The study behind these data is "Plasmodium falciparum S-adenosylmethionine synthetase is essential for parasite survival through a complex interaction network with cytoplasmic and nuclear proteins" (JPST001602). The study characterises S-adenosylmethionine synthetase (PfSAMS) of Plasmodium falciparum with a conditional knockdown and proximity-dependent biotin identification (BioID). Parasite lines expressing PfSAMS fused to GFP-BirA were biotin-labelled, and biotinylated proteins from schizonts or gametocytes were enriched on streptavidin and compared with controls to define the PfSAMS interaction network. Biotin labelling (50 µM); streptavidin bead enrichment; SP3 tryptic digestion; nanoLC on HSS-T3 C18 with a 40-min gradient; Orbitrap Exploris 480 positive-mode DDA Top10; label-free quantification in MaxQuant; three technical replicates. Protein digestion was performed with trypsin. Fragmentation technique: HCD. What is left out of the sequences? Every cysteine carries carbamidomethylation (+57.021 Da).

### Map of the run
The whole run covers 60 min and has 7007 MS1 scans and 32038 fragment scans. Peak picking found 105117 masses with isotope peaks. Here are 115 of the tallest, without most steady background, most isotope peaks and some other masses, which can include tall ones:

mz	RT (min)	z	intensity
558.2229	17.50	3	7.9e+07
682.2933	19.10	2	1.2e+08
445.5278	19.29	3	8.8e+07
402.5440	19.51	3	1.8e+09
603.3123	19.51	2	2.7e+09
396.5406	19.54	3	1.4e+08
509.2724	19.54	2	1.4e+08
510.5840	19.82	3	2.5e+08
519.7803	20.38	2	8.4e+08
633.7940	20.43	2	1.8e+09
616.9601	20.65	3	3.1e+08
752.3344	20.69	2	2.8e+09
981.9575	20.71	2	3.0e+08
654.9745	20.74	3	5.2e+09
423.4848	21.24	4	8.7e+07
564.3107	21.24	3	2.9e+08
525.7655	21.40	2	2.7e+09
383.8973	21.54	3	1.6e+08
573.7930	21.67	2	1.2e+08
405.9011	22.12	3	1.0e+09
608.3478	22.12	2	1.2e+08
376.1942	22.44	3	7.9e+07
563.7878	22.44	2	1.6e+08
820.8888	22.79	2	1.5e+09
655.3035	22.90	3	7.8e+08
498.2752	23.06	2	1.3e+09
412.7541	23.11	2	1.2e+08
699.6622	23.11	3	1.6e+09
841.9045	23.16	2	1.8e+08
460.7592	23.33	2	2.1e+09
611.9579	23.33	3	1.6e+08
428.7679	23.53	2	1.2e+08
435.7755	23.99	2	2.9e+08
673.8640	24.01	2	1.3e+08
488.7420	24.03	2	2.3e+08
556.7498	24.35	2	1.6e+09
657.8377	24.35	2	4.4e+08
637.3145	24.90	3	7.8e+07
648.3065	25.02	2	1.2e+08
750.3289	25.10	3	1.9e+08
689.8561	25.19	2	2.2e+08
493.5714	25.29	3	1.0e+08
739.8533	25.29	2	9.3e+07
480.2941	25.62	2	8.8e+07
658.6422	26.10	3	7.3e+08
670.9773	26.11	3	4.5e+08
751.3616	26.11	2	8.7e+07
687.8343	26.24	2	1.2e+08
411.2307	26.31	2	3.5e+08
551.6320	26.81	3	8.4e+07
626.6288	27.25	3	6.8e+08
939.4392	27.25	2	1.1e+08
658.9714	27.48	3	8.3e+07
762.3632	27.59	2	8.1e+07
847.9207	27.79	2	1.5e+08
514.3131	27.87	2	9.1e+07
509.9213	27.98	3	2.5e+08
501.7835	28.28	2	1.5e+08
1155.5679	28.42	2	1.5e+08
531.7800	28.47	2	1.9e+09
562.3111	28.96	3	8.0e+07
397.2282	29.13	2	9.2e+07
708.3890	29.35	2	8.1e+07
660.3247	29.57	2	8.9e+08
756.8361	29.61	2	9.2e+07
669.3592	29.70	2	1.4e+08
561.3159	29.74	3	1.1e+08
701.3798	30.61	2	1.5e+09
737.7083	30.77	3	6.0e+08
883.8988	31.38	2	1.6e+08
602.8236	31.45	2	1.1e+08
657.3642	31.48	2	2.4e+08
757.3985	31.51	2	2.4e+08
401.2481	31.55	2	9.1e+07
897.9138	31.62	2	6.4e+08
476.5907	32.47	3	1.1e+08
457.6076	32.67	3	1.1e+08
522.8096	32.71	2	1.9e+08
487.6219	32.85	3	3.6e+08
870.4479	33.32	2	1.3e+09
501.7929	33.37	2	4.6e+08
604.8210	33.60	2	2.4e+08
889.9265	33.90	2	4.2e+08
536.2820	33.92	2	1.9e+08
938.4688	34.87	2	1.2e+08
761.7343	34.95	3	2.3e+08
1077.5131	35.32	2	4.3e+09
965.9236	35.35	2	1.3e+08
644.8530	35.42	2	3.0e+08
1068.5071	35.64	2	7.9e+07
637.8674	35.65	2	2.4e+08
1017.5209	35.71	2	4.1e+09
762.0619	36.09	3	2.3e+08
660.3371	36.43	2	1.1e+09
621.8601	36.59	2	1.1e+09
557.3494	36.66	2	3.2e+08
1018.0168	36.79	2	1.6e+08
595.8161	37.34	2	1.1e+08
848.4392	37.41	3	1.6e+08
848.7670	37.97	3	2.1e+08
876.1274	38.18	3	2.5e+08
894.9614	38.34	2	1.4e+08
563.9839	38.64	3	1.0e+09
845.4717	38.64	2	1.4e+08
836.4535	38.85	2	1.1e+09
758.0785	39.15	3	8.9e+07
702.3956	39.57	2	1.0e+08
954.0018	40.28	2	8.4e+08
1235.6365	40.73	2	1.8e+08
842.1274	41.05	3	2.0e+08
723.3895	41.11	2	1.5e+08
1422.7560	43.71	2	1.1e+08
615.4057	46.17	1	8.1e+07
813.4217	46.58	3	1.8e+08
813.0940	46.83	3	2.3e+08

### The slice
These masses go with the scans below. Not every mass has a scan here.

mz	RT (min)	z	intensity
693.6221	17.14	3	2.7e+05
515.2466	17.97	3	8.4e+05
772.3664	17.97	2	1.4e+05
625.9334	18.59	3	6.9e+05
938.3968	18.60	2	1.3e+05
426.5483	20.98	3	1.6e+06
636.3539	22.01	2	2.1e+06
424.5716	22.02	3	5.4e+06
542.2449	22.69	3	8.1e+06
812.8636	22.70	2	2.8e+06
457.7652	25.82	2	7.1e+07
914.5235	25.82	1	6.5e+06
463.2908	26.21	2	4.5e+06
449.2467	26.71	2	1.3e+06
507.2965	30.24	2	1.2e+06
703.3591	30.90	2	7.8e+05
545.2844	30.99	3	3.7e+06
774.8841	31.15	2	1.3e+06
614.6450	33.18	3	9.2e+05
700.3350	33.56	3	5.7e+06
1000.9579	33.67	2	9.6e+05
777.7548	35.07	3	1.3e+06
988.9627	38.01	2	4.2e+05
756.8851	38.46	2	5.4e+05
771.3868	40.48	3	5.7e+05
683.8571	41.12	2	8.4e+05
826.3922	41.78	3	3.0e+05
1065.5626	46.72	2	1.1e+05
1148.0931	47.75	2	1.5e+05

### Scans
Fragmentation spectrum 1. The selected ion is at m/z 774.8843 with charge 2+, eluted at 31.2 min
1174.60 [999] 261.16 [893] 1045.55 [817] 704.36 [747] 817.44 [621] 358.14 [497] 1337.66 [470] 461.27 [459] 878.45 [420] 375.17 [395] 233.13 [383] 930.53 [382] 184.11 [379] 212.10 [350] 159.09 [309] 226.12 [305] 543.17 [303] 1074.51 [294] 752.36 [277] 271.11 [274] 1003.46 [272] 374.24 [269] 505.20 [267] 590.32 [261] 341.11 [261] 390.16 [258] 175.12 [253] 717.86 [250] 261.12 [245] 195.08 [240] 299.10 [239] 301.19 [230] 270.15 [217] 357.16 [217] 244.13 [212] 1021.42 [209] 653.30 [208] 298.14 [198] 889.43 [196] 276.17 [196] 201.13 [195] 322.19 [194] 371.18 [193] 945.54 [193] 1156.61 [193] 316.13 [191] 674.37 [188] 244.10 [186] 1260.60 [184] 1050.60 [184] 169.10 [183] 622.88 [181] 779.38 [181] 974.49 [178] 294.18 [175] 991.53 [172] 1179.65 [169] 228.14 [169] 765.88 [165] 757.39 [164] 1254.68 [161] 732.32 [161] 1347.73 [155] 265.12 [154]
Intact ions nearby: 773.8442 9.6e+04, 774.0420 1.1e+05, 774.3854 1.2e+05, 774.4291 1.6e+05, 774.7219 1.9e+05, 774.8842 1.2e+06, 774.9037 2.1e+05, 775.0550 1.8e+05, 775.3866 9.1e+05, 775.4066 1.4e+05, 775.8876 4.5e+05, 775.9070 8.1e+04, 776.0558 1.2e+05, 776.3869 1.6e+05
Annotation: 261.16 = y2+, 374.24 = y3+, 461.27 = y4+, 590.32 = y5+, 704.36 = y6+, 817.44 = y7+, 930.53 = y8+, 1045.55 = y9+, 1174.60 = y10+, 1337.66 = y11+, 717.86 = y12++, 212.10 = b2+, 375.17 = b3+, 732.32 = b6+, 244.13 = y2-NH3+, 195.08 = b2-NH3+, 357.16 = b3-H2O+, 358.14 = b3-NH3+, 184.11 = a2+, 765.88 = parent-H2O++, 201.13 = int SI, 228.14 = int LN, 233.13 = int PY-CO, 244.10 = int NE, 261.12 = int PY, 505.20 = int PYED
Proposed sequence: NPYEDLLNESINK (99%)

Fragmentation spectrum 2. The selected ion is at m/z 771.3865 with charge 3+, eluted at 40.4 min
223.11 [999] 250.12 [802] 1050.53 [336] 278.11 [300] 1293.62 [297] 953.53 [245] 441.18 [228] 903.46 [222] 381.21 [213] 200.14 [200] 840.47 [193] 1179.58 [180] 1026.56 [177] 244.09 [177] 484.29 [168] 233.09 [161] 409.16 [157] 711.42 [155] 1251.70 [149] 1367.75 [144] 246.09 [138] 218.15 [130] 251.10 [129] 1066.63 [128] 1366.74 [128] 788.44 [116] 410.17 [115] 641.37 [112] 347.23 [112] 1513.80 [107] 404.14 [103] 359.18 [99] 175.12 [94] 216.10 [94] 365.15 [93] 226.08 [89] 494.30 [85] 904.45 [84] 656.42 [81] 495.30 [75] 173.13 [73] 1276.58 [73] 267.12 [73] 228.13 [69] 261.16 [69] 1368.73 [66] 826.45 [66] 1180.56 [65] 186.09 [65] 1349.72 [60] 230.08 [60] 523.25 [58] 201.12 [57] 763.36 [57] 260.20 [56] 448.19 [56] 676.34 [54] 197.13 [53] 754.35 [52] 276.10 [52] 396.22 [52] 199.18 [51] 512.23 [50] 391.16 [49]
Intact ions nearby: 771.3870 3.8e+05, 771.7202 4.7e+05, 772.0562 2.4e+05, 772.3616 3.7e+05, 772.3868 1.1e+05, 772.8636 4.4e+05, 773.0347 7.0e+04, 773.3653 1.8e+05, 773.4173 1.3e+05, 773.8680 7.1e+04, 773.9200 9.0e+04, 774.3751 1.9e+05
Annotation: 260.20 = y2+, 347.23 = y3+, 484.29 = y4+, 711.42 = y6+, 840.47 = y7+, 953.53 = y8+, 1066.63 = y9+, 1251.70 = y11+, 1366.74 = y12+, 1513.80 = y13+, 278.11 = b2+, 441.18 = b3+, 1349.72 = y12-NH3+, 250.12 = a2+, 409.16 = int YMN, 1367.75 = y12+ iso1
Proposed sequence: NYYMNLFDGQLIENIHSIK (99%)
Further peaks fit a co-eluting peptide: SYNEFDFFLYAK/2 at m/z 772.36, with 218.15 = y2+, 251.10 = b2+, 365.15 = b3+, 381.21 = y3+, 494.30 = y4+, 788.44 = y6+, 903.46 = y7+, 1050.53 = y8+, 1179.58 = y9+, 1293.62 = y10+

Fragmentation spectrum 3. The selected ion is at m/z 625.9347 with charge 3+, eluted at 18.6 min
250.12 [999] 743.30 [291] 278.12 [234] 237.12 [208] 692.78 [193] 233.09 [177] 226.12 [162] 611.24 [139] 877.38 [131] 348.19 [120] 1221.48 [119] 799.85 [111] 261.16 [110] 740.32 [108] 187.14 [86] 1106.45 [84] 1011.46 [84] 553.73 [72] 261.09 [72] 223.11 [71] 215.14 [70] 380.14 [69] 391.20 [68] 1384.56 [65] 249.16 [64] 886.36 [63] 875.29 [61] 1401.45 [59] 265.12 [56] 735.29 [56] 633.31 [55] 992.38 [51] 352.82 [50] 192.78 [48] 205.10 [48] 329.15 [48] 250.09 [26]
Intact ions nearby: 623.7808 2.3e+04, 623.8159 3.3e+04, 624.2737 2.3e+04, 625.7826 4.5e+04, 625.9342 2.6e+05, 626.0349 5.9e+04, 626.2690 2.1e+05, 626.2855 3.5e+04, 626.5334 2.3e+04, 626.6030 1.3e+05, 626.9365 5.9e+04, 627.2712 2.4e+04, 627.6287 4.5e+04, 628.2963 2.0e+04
Annotation: 261.16 = y2+, 348.19 = y3+, 740.32 = y6+, 877.38 = y7+, 1106.45 = y9+, 553.73 = y9++, 1221.48 = y10+, 611.24 = y10++, 692.78 = y11++, 743.30 = y12++, 799.85 = y13++, 278.12 = b2+, 391.20 = b3+, 261.09 = b2-NH3+, 250.12 = a2+, 187.14 = int IT-CO, 215.14 = int IT, 237.12 = int TY-CO, 265.12 = int TY, 380.14 = int TYD
Proposed sequence: NYITYDNDHDNYSNK (99%)

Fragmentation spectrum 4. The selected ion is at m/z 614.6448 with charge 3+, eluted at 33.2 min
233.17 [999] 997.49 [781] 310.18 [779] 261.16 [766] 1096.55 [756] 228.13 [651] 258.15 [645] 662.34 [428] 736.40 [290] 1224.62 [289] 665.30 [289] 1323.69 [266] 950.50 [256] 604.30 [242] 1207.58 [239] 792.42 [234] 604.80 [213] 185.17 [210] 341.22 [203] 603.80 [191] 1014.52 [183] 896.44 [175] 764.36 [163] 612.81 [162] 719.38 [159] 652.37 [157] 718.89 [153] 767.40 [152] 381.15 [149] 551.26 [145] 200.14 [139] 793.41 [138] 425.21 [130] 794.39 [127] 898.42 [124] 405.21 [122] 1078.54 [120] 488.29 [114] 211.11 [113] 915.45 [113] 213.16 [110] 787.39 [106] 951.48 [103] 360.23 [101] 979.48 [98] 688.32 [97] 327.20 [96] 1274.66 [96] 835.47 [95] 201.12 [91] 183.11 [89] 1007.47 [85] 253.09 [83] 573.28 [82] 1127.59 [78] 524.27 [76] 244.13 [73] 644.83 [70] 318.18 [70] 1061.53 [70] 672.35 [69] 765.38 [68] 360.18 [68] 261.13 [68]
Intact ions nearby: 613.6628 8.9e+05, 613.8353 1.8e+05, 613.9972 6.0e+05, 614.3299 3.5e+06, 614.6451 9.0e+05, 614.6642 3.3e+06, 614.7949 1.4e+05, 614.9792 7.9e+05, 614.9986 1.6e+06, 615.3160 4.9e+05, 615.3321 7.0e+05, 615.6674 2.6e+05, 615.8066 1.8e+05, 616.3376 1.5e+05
Annotation: 736.40 = y6+, 835.47 = y7+, 950.50 = y8+, 1078.54 = y9+, 253.09 = b2+, 381.15 = b3+, 551.26 = b5+, 665.30 = b6+, 764.36 = b7+, 1007.47 = b9+, 719.38 = y6-NH3+, 1061.53 = y9-NH3+
Proposed sequence: DHQLGNVQDVFNNLTK (90%)

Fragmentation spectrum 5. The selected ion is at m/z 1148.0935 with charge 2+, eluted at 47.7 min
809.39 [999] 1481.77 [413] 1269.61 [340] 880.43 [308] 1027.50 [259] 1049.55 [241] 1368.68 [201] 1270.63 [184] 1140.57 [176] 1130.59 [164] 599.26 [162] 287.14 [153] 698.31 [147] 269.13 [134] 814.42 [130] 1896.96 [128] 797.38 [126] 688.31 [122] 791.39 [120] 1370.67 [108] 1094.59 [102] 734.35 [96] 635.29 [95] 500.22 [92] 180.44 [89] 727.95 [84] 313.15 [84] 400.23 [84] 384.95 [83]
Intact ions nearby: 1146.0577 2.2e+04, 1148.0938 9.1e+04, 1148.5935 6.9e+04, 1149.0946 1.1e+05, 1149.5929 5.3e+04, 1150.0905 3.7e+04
Annotation: 599.26 = y4+, 809.39 = y6+, 880.43 = y7+, 1027.50 = y8+, 1140.57 = y9+, 1269.61 = y10+, 1368.68 = y11+, 1481.77 = y12+, 287.14 = b3+, 791.39 = y6-H2O+, 269.13 = b3-H2O+, 698.31 = b7-NH3+, 797.38 = b8-NH3+, 500.22 = int PLCE
Proposed sequence: ATNLSNNVLVEIFAPLCEYK (90%)

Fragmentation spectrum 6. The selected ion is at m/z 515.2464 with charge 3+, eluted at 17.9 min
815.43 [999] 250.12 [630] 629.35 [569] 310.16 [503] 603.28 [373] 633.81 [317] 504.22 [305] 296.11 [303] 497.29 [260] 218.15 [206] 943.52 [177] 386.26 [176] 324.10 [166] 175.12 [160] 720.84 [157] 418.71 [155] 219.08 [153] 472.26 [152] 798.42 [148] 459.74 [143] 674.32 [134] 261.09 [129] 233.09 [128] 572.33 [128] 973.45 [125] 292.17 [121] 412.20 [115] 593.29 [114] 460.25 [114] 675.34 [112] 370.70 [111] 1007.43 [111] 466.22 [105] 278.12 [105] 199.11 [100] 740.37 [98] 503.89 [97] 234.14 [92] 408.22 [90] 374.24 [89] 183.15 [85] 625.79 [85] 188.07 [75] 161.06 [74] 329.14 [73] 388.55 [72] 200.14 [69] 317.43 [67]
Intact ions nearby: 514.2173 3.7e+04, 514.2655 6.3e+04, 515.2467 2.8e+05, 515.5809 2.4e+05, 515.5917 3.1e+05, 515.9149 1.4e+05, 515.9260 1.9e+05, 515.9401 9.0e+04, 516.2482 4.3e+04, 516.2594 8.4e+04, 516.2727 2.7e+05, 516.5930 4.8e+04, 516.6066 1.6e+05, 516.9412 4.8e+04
Annotation: 374.24 = y3+, 815.43 = y7+, 408.22 = y7++, 943.52 = y8+, 472.26 = y8++, 633.81 = y10++, 278.12 = b2+, 261.09 = b2-NH3+, 250.12 = a2+
Proposed sequence: NYCYKPNTENIK (90%)

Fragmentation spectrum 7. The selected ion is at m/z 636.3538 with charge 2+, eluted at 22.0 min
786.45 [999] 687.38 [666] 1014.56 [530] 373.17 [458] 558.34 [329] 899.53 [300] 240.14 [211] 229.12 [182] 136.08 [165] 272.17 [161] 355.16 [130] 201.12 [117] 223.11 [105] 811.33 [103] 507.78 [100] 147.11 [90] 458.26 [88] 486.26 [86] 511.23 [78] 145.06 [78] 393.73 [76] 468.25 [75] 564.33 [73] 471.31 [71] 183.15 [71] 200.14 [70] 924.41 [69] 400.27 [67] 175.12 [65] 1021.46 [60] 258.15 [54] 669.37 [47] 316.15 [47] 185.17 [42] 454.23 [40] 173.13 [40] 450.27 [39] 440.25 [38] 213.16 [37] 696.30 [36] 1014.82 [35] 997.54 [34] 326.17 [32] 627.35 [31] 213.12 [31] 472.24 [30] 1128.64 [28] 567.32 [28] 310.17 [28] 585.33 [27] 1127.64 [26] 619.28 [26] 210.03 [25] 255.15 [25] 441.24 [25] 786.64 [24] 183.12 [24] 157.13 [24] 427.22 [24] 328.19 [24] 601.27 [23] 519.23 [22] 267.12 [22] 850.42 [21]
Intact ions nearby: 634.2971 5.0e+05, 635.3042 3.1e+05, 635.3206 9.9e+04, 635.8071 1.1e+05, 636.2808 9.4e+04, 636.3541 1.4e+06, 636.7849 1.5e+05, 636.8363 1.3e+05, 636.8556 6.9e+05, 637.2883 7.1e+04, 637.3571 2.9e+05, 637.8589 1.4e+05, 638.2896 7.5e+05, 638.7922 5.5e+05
Annotation: 175.12 = y1+, 272.17 = y2+, 400.27 = y3+, 471.31 = y4+, 558.34 = y5+, 687.38 = y6+, 786.45 = y7+, 393.73 = y7++, 899.53 = y8+, 450.27 = y8++, 1014.56 = y9+, 507.78 = y9++, 1127.64 = y10+, 564.33 = y10++, 145.06 = b2+, 258.15 = b3+, 373.17 = b4+, 486.26 = b5+, 585.33 = b6+, 255.15 = y2-NH3+, 669.37 = y6-H2O+, 997.54 = y9-NH3+, 240.14 = b3-H2O+, 355.16 = b4-H2O+, 468.25 = b5-H2O+, 567.32 = b6-H2O+, 458.26 = a5+, 627.35 = parent-H2O++, 173.13 = int SI-CO, 183.12 = int SI-H2O, 185.17 = int IV-CO, 200.14 = int AK, 201.12 = int SI, 213.16 = int IV, 229.12 = int ID, 316.15 = int SID, 328.19 = int DIV, 1128.64 = y10+ iso1
Proposed sequence: GSIDIVESAKPR (99%)

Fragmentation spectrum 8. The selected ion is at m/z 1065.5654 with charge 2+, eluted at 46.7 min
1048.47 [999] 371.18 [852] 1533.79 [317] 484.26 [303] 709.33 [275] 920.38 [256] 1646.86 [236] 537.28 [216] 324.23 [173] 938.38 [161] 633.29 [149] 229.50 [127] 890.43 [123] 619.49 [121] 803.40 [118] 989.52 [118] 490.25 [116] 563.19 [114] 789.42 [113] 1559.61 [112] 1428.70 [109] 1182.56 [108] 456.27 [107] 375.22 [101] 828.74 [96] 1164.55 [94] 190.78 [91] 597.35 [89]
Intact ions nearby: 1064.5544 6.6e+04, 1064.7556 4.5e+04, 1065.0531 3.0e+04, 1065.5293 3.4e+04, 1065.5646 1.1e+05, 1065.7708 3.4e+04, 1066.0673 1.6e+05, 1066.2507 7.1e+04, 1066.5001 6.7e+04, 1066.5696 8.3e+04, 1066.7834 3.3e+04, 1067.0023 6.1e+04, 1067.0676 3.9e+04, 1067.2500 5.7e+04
Annotation: 375.22 = y3+, 490.25 = y4+, 789.42 = y6+, 989.52 = y8+, 1533.79 = y13+, 1646.86 = y14+, 371.18 = b3+, 484.26 = b4+, 597.35 = b5+, 456.27 = a4+, 324.23 = int PLL
Proposed sequence: CPLLLSENTLSLWLDVEK (90%)

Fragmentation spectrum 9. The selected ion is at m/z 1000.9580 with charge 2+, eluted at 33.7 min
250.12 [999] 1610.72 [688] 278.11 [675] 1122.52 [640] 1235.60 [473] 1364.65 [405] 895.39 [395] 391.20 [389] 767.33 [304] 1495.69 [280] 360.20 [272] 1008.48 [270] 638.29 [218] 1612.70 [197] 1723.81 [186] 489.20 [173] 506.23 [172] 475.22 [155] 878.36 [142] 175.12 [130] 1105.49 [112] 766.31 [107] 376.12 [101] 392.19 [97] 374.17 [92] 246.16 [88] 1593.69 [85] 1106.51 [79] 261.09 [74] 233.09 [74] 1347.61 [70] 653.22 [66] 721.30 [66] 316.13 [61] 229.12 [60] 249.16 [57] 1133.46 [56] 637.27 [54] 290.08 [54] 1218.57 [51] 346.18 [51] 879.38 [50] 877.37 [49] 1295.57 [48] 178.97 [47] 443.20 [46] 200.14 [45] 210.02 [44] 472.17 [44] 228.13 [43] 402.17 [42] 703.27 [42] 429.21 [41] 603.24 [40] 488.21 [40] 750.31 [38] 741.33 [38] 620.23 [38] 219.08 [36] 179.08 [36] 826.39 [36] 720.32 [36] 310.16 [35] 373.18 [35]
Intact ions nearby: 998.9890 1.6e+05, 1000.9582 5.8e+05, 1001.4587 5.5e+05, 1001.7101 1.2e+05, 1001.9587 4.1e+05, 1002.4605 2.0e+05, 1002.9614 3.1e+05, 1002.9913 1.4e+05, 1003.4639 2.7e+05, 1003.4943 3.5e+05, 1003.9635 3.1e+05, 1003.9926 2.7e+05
Annotation: 175.12 = y1+, 246.16 = y2+, 360.20 = y3+, 475.22 = y4+, 638.29 = y5+, 767.33 = y6+, 895.39 = y7+, 1008.48 = y8+, 1122.52 = y9+, 1235.60 = y10+, 1364.65 = y11+, 1495.69 = y12+, 1610.72 = y13+, 1723.81 = y14+, 278.11 = b2+, 391.20 = b3+, 506.23 = b4+, 637.27 = b5+, 766.31 = b6+, 750.31 = y6-NH3+, 878.36 = y7-NH3+, 1105.49 = y9-NH3+, 1218.57 = y10-NH3+, 1347.61 = y11-NH3+, 1593.69 = y13-NH3+, 261.09 = b2-NH3+, 373.18 = b3-H2O+, 374.17 = b3-NH3+, 488.21 = b4-H2O+, 489.20 = b4-NH3+, 250.12 = a2+, 200.14 = int IN-CO, 228.13 = int IN, 229.12 = int ID, 376.12 = int DME
Proposed sequence: NYIDMEINLQEYDNAR (99%)

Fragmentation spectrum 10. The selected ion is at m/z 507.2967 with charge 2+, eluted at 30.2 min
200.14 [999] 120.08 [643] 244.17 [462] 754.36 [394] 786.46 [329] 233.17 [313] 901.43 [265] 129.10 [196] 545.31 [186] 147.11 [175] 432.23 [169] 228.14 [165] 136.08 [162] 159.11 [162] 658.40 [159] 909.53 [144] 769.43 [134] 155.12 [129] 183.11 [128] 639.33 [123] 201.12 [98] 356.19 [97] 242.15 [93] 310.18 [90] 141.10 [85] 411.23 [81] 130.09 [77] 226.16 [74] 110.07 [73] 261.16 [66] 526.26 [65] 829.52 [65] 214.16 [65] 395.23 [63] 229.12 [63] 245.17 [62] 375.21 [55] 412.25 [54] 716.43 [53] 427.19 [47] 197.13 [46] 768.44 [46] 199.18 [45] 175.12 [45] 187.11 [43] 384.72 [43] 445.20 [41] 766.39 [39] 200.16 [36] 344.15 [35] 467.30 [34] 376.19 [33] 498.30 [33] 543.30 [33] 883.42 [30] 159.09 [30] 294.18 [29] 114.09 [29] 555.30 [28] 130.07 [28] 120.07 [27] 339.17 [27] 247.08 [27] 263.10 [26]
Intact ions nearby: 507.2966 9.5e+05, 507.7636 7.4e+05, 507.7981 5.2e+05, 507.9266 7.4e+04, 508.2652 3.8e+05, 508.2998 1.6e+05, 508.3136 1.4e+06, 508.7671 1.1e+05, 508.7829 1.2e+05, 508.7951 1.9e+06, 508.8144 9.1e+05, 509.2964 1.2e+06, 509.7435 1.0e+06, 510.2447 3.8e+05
Annotation: 147.11 = y1+, 244.17 = y2+, 375.21 = y3+, 432.23 = y4+, 545.31 = y5+, 658.40 = y6+, 786.46 = y7+, 228.14 = b2+, 356.19 = b3+, 129.10 = y1-H2O+, 130.09 = y1-NH3+, 226.16 = y2-H2O+, 769.43 = y7-NH3+, 339.17 = b3-NH3+, 200.14 = a2+, 412.25 = int QIIG
Proposed sequence: NIQIIGMPK (99%)
Further peaks fit a co-eluting peptide: LFDLDTYK/2 at m/z 507.76, with 261.16 = b2+, 310.18 = y2+, 376.19 = b3+, 411.23 = y3+, 526.26 = y4+, 639.33 = y5+, 754.36 = y6+, 901.43 = y7+

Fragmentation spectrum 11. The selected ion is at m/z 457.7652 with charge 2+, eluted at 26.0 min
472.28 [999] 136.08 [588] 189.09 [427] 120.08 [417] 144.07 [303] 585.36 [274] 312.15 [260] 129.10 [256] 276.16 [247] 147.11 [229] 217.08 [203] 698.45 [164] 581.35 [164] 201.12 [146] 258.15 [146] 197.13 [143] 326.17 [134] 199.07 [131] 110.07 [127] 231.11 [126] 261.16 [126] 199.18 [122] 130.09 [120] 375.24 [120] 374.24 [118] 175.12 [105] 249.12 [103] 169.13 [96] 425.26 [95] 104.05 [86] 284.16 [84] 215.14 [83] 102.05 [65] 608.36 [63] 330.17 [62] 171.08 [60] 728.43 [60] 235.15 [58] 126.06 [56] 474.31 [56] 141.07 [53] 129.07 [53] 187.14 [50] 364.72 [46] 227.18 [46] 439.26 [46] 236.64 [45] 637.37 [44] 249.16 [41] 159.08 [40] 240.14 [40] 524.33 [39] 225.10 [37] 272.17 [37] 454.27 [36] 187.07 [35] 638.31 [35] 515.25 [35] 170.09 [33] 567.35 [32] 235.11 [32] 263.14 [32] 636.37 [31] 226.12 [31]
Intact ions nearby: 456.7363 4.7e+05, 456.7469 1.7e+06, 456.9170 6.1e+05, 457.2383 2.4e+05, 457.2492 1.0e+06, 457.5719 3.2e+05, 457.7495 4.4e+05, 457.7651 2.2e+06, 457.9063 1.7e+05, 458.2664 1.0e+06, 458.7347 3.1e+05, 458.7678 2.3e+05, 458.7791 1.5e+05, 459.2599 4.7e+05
Annotation: 147.11 = y1+, 276.16 = y2+, 472.28 = y4+, 236.64 = y4++, 585.36 = y5+, 698.45 = y6+, 217.08 = b2+, 330.17 = b3+, 129.10 = y1-H2O+, 130.09 = y1-NH3+, 258.15 = y2-H2O+, 454.27 = y4-H2O+, 567.35 = y5-H2O+, 199.07 = b2-H2O+, 312.15 = b3-H2O+, 189.09 = a2+, 169.13 = int PV-CO, 187.14 = int TL-CO, 197.13 = int PV, 199.18 = int LI-CO, 215.14 = int TL, 227.18 = int LI, 326.17 = int PVE, 439.26 = int IPVE, 102.05 = immonium E
Proposed sequence: DTLIPVEK (99%)

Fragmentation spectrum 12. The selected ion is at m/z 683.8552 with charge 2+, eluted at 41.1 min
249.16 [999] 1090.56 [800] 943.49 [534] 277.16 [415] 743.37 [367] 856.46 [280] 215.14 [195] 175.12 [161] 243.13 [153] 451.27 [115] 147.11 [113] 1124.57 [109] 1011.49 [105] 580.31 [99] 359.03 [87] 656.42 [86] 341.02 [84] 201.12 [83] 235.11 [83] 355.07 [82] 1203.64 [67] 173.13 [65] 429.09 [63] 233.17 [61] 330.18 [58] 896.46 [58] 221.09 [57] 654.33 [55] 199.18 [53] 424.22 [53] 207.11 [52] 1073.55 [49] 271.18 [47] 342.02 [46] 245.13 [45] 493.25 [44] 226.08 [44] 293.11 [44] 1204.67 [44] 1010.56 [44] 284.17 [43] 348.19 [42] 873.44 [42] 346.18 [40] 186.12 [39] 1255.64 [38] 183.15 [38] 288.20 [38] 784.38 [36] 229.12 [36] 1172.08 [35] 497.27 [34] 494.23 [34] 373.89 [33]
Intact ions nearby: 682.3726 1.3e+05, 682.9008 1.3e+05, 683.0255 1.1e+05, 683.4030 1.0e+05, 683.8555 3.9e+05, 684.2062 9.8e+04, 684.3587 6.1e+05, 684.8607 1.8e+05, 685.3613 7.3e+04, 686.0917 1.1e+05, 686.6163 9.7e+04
Annotation: 175.12 = y1+, 288.20 = y2+, 451.27 = y3+, 580.31 = y4+, 743.37 = y5+, 856.46 = y6+, 943.49 = y7+, 1090.56 = y8+, 1203.64 = y9+, 277.16 = b2+, 424.22 = b3+, 271.18 = y2-NH3+, 493.25 = b4-H2O+, 249.16 = a2+, 173.13 = int SL-CO, 201.12 = int SL, 207.11 = int FS-CO, 235.11 = int FS, 293.11 = int YE, 330.18 = int LFS-H2O, 348.19 = int LFS
Proposed sequence: YLFSLYEYIR (99%)

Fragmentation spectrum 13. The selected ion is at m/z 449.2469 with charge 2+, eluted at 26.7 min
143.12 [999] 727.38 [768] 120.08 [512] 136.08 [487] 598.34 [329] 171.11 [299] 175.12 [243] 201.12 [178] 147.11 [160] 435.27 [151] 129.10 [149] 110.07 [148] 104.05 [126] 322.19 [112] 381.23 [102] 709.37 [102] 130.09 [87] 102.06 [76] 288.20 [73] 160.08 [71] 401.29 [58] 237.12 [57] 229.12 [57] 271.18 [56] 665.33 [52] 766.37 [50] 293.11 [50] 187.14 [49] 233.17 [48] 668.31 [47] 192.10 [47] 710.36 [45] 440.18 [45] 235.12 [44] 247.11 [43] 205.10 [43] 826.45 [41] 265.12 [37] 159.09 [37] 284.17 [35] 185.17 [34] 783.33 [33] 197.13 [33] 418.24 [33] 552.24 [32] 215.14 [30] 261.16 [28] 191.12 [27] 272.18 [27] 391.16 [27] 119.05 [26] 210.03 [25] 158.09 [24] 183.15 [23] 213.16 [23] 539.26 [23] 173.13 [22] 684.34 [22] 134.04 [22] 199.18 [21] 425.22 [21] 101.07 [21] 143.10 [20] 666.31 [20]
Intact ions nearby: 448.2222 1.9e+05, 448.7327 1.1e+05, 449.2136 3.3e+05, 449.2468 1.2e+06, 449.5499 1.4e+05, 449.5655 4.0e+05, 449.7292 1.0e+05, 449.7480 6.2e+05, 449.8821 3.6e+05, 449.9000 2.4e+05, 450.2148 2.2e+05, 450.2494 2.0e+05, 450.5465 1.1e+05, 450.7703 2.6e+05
Annotation: 175.12 = y1+, 288.20 = y2+, 435.27 = y3+, 598.34 = y4+, 727.38 = y5+, 826.45 = y6+, 171.11 = b2+, 158.09 = y1-NH3+, 271.18 = y2-NH3+, 418.24 = y3-NH3+, 709.37 = y5-H2O+, 143.12 = a2+, 201.12 = int VE-CO, 229.12 = int VE, 233.17 = int FI-CO, 261.16 = int FI, 265.12 = int EY-CO, 293.11 = int EY, 440.18 = int EYF, 102.06 = immonium E, 120.08 = immonium F, 136.08 = immonium Y
Proposed sequence: AVEYFIR (99%)

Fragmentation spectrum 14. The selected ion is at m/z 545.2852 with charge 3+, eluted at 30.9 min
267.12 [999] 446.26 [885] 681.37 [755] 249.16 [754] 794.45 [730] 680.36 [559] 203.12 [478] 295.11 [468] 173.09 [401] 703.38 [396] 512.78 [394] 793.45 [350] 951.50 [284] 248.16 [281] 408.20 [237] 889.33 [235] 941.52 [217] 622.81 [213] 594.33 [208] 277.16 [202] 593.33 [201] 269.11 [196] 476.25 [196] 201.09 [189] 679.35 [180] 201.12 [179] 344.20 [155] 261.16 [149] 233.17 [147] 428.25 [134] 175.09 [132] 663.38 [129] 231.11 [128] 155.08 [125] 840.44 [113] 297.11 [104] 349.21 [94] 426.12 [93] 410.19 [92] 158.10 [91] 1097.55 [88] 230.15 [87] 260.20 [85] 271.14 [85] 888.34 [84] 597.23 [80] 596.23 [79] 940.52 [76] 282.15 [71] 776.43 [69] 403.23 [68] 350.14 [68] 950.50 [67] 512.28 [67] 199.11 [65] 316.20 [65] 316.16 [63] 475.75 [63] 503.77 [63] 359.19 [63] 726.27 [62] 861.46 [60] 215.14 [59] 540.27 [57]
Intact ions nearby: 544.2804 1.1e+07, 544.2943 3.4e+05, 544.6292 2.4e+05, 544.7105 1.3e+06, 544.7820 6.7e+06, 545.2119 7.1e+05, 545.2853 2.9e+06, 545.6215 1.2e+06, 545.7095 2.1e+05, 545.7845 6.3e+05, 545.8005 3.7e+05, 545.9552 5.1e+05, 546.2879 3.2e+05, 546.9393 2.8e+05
Annotation: 260.20 = y2+, 703.38 = y6+, 840.44 = y7+, 1097.55 = y9+, 622.81 = y10++, 679.35 = y11++, 277.16 = b2+, 215.14 = y4-NH3++, 950.50 = y8-H2O+, 475.75 = y8-H2O++, 540.27 = y9-H2O++, 249.16 = a2+
Proposed sequence: LYIFEQHPCVSLK (99%)
Further peaks fit a co-eluting peptide: M(ox)FLSFPTTK/2 at m/z 544.28, with 248.16 = y2+, 295.11 = b2+, 349.21 = y3+, 408.20 = b3+, 446.26 = y4+, 593.33 = y5+, 680.36 = y6+, 793.45 = y7+, 940.52 = y8+

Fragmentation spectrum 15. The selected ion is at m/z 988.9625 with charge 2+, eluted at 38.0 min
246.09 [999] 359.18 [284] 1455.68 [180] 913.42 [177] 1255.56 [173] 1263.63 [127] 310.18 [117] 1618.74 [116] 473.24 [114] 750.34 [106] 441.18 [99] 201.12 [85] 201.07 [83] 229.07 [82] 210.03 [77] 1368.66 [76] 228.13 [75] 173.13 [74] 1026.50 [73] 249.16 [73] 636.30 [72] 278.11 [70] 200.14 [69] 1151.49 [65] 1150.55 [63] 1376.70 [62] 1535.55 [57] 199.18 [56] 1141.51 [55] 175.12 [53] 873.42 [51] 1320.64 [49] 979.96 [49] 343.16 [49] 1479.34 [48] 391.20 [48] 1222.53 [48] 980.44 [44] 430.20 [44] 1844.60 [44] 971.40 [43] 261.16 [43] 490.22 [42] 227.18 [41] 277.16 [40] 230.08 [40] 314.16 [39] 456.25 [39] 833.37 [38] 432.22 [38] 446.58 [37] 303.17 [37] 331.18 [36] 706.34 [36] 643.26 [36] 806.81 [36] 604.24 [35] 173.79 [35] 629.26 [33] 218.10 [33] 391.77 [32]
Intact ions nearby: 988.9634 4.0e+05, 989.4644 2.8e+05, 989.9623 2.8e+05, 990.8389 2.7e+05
Annotation: 310.18 = y2+, 473.24 = y3+, 636.30 = y4+, 750.34 = y5+, 913.42 = y6+, 1026.50 = y7+, 1141.51 = y8+, 1255.56 = y9+, 1368.66 = y10+, 1455.68 = y11+, 1618.74 = y12+, 246.09 = b2+, 359.18 = b3+, 229.07 = b2-NH3+, 218.10 = a2+, 331.18 = a3+, 979.96 = parent-H2O++, 980.44 = parent-NH3++, 173.13 = int SL-CO, 200.14 = int NI-CO, 201.12 = int SL, 228.13 = int NI, 230.08 = int ND, 278.11 = int YN, 343.16 = int LND, 391.20 = int NIY, 441.18 = int YNY, 456.25 = int LNDI, 604.24 = int YNYY
Proposed sequence: MNIYSLNDIYNYYYK (99%)

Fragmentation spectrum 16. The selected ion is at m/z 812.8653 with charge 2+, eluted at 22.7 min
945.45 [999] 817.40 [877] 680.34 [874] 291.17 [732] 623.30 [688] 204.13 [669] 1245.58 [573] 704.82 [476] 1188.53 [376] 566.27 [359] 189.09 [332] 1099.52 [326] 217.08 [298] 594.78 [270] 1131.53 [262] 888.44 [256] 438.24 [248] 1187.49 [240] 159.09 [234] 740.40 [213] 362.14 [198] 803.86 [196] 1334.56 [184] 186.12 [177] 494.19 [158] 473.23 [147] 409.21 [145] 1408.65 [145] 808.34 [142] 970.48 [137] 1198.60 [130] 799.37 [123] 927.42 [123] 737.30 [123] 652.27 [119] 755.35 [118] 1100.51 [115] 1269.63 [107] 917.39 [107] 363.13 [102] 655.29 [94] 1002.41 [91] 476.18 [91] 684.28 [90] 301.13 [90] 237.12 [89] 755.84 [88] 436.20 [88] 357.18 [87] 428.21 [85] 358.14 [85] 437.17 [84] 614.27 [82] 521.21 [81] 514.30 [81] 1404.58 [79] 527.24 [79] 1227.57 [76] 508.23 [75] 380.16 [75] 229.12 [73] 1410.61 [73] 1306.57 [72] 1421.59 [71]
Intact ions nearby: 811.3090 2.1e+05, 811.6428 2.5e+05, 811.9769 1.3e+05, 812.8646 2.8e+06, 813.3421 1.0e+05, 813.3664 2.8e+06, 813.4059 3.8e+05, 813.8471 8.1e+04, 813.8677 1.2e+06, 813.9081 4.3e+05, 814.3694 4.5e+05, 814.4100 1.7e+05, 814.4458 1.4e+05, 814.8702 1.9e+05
Annotation: 204.13 = y2+, 291.17 = y3+, 438.24 = y4+, 680.34 = y8+, 817.40 = y9+, 409.21 = y9++, 888.44 = y10+, 945.45 = y11+, 473.23 = y11++, 1131.53 = y12+, 566.27 = y12++, 594.78 = y13++, 1245.58 = y14+, 623.30 = y14++, 1408.65 = y15+, 704.82 = y15++, 755.35 = y16++, 217.08 = b2+, 437.17 = b4+, 494.19 = b5+, 737.30 = b7+, 808.34 = b8+, 1002.41 = b10+, 1187.49 = b13+, 1334.56 = b14+, 1421.59 = b15+, 186.12 = y2-H2O+, 799.37 = y9-H2O+, 1227.57 = y14-H2O+, 362.14 = b3-H2O+, 476.18 = b5-H2O+, 521.21 = b11-H2O++, 189.09 = a2+, 1306.57 = a14+, 803.86 = parent-H2O++, 301.13 = int GGW, 159.09 = immonium W
Proposed sequence: DTYGGWGAHGGGAFSGK (99%)

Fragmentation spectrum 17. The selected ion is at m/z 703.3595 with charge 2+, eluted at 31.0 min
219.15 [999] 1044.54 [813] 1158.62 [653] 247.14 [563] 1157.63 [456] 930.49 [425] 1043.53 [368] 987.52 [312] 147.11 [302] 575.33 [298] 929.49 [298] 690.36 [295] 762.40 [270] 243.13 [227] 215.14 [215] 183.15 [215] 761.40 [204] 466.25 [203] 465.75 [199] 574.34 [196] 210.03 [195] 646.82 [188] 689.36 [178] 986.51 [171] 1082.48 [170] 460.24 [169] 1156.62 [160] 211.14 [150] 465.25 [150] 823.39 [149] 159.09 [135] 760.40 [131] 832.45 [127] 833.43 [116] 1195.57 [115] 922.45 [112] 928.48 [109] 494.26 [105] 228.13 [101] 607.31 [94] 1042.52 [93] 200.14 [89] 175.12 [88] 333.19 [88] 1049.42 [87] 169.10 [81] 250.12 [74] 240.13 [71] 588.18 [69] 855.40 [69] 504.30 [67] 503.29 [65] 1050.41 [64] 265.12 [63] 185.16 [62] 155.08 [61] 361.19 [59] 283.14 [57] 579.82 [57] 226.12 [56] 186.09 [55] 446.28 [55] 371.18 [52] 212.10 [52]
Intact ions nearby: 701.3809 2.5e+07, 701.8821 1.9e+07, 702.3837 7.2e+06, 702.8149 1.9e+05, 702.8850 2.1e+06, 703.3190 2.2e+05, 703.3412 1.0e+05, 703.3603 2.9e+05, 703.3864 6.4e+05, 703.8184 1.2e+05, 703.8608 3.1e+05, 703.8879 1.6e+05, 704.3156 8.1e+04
Annotation: 147.11 = y1+, 460.24 = y4+, 607.31 = y5+, 823.39 = y7+, 922.45 = y8+, 1082.48 = y9+, 1195.57 = y10+, 646.82 = y11++, 211.14 = b2+, 1043.53 = b9+, 466.25 = b4-H2O+, 183.15 = a2+
Proposed sequence: LPLCVSEFPSEK (99%)

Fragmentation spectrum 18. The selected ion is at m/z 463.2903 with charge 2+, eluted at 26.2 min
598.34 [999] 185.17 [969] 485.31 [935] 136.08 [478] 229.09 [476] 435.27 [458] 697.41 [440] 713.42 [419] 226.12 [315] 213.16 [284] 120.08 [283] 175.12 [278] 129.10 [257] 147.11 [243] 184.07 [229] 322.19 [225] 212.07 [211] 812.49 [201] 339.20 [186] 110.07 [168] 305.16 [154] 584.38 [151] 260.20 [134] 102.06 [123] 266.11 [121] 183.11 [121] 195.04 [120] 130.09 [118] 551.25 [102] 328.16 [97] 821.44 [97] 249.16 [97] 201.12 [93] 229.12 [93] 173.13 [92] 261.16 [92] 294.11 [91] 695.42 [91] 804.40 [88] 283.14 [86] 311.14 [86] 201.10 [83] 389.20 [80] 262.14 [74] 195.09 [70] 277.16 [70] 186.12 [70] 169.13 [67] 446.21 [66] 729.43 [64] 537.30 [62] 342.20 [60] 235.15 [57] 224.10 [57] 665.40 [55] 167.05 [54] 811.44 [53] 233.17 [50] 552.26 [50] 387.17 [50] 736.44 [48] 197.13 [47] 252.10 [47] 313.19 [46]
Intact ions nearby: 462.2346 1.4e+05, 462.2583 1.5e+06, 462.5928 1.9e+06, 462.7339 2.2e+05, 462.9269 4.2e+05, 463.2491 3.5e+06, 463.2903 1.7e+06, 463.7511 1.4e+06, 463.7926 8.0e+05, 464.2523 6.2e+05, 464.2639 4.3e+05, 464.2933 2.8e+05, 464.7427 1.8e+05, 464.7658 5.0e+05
Annotation: 147.11 = y1+, 260.20 = y2+, 485.31 = y4+, 584.38 = y5+, 713.42 = y6+, 812.49 = y7+, 213.16 = b2+, 342.20 = b3+, 129.10 = y1-H2O+, 130.09 = y1-NH3+, 695.42 = y6-H2O+, 185.17 = a2+, 339.20 = int PQI, 102.06 = immonium E
Proposed sequence: IVEVPQIK (99%)

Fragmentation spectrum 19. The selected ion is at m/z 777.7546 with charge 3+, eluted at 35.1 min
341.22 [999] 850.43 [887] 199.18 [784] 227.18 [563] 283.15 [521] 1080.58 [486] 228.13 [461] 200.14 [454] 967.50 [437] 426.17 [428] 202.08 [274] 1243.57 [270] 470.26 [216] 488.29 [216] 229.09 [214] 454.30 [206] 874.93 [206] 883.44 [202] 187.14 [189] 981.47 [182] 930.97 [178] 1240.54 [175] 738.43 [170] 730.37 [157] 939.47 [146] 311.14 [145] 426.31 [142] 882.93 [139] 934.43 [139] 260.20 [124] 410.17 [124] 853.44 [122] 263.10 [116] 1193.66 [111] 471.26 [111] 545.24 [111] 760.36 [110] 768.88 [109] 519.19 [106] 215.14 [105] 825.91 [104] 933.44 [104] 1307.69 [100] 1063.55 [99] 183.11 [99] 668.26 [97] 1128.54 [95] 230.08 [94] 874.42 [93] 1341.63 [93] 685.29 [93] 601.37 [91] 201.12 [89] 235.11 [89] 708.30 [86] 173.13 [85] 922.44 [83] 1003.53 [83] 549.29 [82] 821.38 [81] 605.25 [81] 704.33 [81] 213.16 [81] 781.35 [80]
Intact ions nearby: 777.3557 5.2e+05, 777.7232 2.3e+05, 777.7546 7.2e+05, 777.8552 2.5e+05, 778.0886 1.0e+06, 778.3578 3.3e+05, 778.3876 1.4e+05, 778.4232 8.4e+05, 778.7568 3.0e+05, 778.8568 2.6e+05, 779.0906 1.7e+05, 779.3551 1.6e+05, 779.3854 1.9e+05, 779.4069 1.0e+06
Annotation: 260.20 = y2+, 488.29 = y4+, 601.37 = y5+, 738.43 = y6+, 853.44 = y7+, 967.50 = y8+, 1080.58 = y9+, 1193.66 = y10+, 1307.69 = y11+, 768.88 = y13++, 825.91 = y14++, 882.93 = y15++, 939.47 = y16++, 227.18 = b2+, 341.22 = b3+, 454.30 = b4+, 471.26 = y4-NH3+, 1063.55 = y9-NH3+, 874.42 = y15-NH3++, 930.97 = y16-NH3++, 199.18 = a2+, 426.31 = a4+, 200.14 = int LN-CO, 202.08 = int ND-CO, 228.13 = int LN, 229.09 = int NN, 230.08 = int ND, 883.44 = y15++ iso1
Proposed sequence: ILNLLNNNDNIINDHINNLK (99%)

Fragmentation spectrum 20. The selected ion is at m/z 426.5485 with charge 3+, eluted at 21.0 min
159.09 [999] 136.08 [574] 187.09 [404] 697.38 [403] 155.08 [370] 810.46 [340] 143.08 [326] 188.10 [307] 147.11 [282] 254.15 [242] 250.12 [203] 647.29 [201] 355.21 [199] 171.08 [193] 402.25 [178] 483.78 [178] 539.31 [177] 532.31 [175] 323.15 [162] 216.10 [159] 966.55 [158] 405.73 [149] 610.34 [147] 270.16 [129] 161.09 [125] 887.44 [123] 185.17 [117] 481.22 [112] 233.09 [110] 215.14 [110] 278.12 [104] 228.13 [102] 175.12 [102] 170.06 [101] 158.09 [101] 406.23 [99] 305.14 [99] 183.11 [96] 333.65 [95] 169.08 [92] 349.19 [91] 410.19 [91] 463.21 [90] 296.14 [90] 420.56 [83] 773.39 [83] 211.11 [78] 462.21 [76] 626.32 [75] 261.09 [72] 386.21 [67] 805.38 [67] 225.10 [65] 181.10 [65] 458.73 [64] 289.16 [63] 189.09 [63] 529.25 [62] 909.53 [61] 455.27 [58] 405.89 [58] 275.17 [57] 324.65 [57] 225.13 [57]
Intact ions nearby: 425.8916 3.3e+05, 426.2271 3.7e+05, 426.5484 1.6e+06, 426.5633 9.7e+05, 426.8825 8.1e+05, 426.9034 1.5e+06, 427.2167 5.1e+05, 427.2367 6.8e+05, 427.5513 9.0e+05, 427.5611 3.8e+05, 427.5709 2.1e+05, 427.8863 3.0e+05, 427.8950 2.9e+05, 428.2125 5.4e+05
Annotation: 147.11 = y1+, 275.17 = y2+, 626.32 = y5+, 773.39 = y6+, 887.44 = y7+, 228.13 = b2+, 211.11 = b2-NH3+, 136.08 = immonium Y
Proposed sequence: LNYNFDHVQK (90%)

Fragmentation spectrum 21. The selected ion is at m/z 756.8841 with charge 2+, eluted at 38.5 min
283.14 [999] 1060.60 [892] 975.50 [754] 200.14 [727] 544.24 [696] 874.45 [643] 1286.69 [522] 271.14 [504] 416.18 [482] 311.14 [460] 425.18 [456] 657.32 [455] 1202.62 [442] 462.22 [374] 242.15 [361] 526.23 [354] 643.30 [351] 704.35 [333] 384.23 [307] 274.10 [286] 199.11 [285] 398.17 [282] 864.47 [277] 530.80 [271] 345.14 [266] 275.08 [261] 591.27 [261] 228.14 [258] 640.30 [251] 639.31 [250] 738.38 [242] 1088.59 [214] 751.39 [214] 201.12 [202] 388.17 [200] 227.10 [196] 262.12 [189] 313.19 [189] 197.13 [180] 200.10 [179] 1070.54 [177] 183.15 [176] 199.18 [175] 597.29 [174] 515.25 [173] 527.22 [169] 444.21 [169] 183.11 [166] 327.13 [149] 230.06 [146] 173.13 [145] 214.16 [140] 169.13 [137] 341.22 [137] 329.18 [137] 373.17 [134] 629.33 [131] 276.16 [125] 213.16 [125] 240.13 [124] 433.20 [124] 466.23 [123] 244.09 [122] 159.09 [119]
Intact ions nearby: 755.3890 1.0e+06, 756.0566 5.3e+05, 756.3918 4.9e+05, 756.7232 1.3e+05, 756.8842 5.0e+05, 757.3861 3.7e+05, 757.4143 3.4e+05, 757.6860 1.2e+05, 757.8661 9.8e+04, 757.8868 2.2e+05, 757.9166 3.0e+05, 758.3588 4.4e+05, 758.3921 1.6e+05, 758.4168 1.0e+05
Annotation: 276.16 = y2+, 462.22 = y4+, 591.27 = y5+, 704.35 = y6+, 874.45 = y8+, 975.50 = y9+, 1088.59 = y10+, 1202.62 = y11+, 311.14 = b2+, 425.18 = b3+, 639.31 = b5+, 388.17 = y3-NH3+, 444.21 = y4-H2O+, 283.14 = a2+, 329.18 = int NLT
Proposed sequence: YFNLTGILEGEEK (99%)
Further peaks fit a co-eluting peptide: NIPEPVLINYWR/2 at m/z 757.42, with 228.14 = b2+, 751.39 = y5+, 864.47 = y6+, 1060.60 = y8+, 1286.69 = y10+

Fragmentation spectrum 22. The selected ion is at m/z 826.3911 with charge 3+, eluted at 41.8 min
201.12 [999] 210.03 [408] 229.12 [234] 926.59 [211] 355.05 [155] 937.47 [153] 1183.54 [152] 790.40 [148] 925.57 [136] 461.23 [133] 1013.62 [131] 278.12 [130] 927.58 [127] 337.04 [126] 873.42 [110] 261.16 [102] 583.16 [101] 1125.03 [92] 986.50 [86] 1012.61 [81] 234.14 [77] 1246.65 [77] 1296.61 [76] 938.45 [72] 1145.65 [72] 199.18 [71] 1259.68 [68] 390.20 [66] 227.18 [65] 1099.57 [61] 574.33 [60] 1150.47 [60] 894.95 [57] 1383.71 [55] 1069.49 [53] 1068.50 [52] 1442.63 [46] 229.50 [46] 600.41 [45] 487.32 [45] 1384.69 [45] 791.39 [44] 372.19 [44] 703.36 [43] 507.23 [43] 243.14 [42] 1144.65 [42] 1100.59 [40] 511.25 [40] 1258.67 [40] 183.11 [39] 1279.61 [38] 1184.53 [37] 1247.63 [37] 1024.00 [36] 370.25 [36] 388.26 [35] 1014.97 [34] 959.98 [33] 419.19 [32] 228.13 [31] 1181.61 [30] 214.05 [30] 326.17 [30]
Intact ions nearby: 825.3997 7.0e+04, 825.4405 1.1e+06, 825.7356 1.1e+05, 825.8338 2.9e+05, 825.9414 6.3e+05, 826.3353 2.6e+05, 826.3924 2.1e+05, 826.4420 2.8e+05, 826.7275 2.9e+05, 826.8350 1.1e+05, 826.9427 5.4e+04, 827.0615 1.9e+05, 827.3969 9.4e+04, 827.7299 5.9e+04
Annotation: 234.14 = y2+, 511.25 = y4+, 873.42 = y7+, 986.50 = y8+, 1099.57 = y9+, 1246.65 = y10+, 1383.71 = y11+, 894.95 = y14++, 1024.00 = y16++, 1125.03 = y18++, 229.12 = b2+, 201.12 = a2+
Proposed sequence: DLSDEELYEHFIINTFNYSK (99%)

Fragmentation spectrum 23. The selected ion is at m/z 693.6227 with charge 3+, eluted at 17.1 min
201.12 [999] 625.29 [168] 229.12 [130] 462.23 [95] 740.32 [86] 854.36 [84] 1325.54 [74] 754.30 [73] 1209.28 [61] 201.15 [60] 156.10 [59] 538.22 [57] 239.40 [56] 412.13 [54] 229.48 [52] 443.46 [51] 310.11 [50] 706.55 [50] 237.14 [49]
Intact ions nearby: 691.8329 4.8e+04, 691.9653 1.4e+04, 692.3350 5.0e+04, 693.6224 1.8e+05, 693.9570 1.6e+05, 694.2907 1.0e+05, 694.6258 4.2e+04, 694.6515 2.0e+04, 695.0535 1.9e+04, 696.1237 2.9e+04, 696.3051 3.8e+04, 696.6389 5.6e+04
Annotation: 462.23 = y4+, 625.29 = y5+, 740.32 = y6+, 854.36 = y7+, 229.12 = b2+, 754.30 = b6+, 201.12 = a2+
Proposed sequence: DLNCNHLNEDNDYSNNK (90%)

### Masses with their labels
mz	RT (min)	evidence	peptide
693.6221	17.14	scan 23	DLNCNHLNEDNDYSNNK
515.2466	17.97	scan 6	NYCYKPNTENIK
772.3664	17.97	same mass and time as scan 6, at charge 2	NYCYKPNTENIK
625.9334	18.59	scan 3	NYITYDNDHDNYSNK
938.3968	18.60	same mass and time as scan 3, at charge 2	NYITYDNDHDNYSNK
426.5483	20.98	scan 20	LNYNFDHVQK
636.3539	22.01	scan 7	GSIDIVESAKPR
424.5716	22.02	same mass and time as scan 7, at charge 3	GSIDIVESAKPR
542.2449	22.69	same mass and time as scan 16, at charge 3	DTYGGWGAHGGGAFSGK
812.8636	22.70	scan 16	DTYGGWGAHGGGAFSGK
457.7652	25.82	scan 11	DTLIPVEK
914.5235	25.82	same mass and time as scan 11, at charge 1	DTLIPVEK
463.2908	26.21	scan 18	IVEVPQIK
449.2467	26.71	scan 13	AVEYFIR
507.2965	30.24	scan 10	NIQIIGMPK
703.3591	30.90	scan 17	LPLCVSEFPSEK
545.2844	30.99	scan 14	LYIFEQHPCVSLK
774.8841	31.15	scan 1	NPYEDLLNESINK
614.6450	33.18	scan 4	DHQLGNVQDVFNNLTK
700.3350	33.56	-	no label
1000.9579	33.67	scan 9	NYIDMEINLQEYDNAR
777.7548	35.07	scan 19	ILNLLNNNDNIINDHINNLK
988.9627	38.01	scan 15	MNIYSLNDIYNYYYK
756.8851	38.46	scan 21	YFNLTGILEGEEK
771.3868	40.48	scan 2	NYYMNLFDGQLIENIHSIK
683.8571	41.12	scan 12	YLFSLYEYIR
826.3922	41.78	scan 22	DLSDEELYEHFIINTFNYSK
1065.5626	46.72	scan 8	CPLLLSENTLSLWLDVEK
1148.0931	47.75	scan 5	ATNLSNNVLVEIFAPLCEYK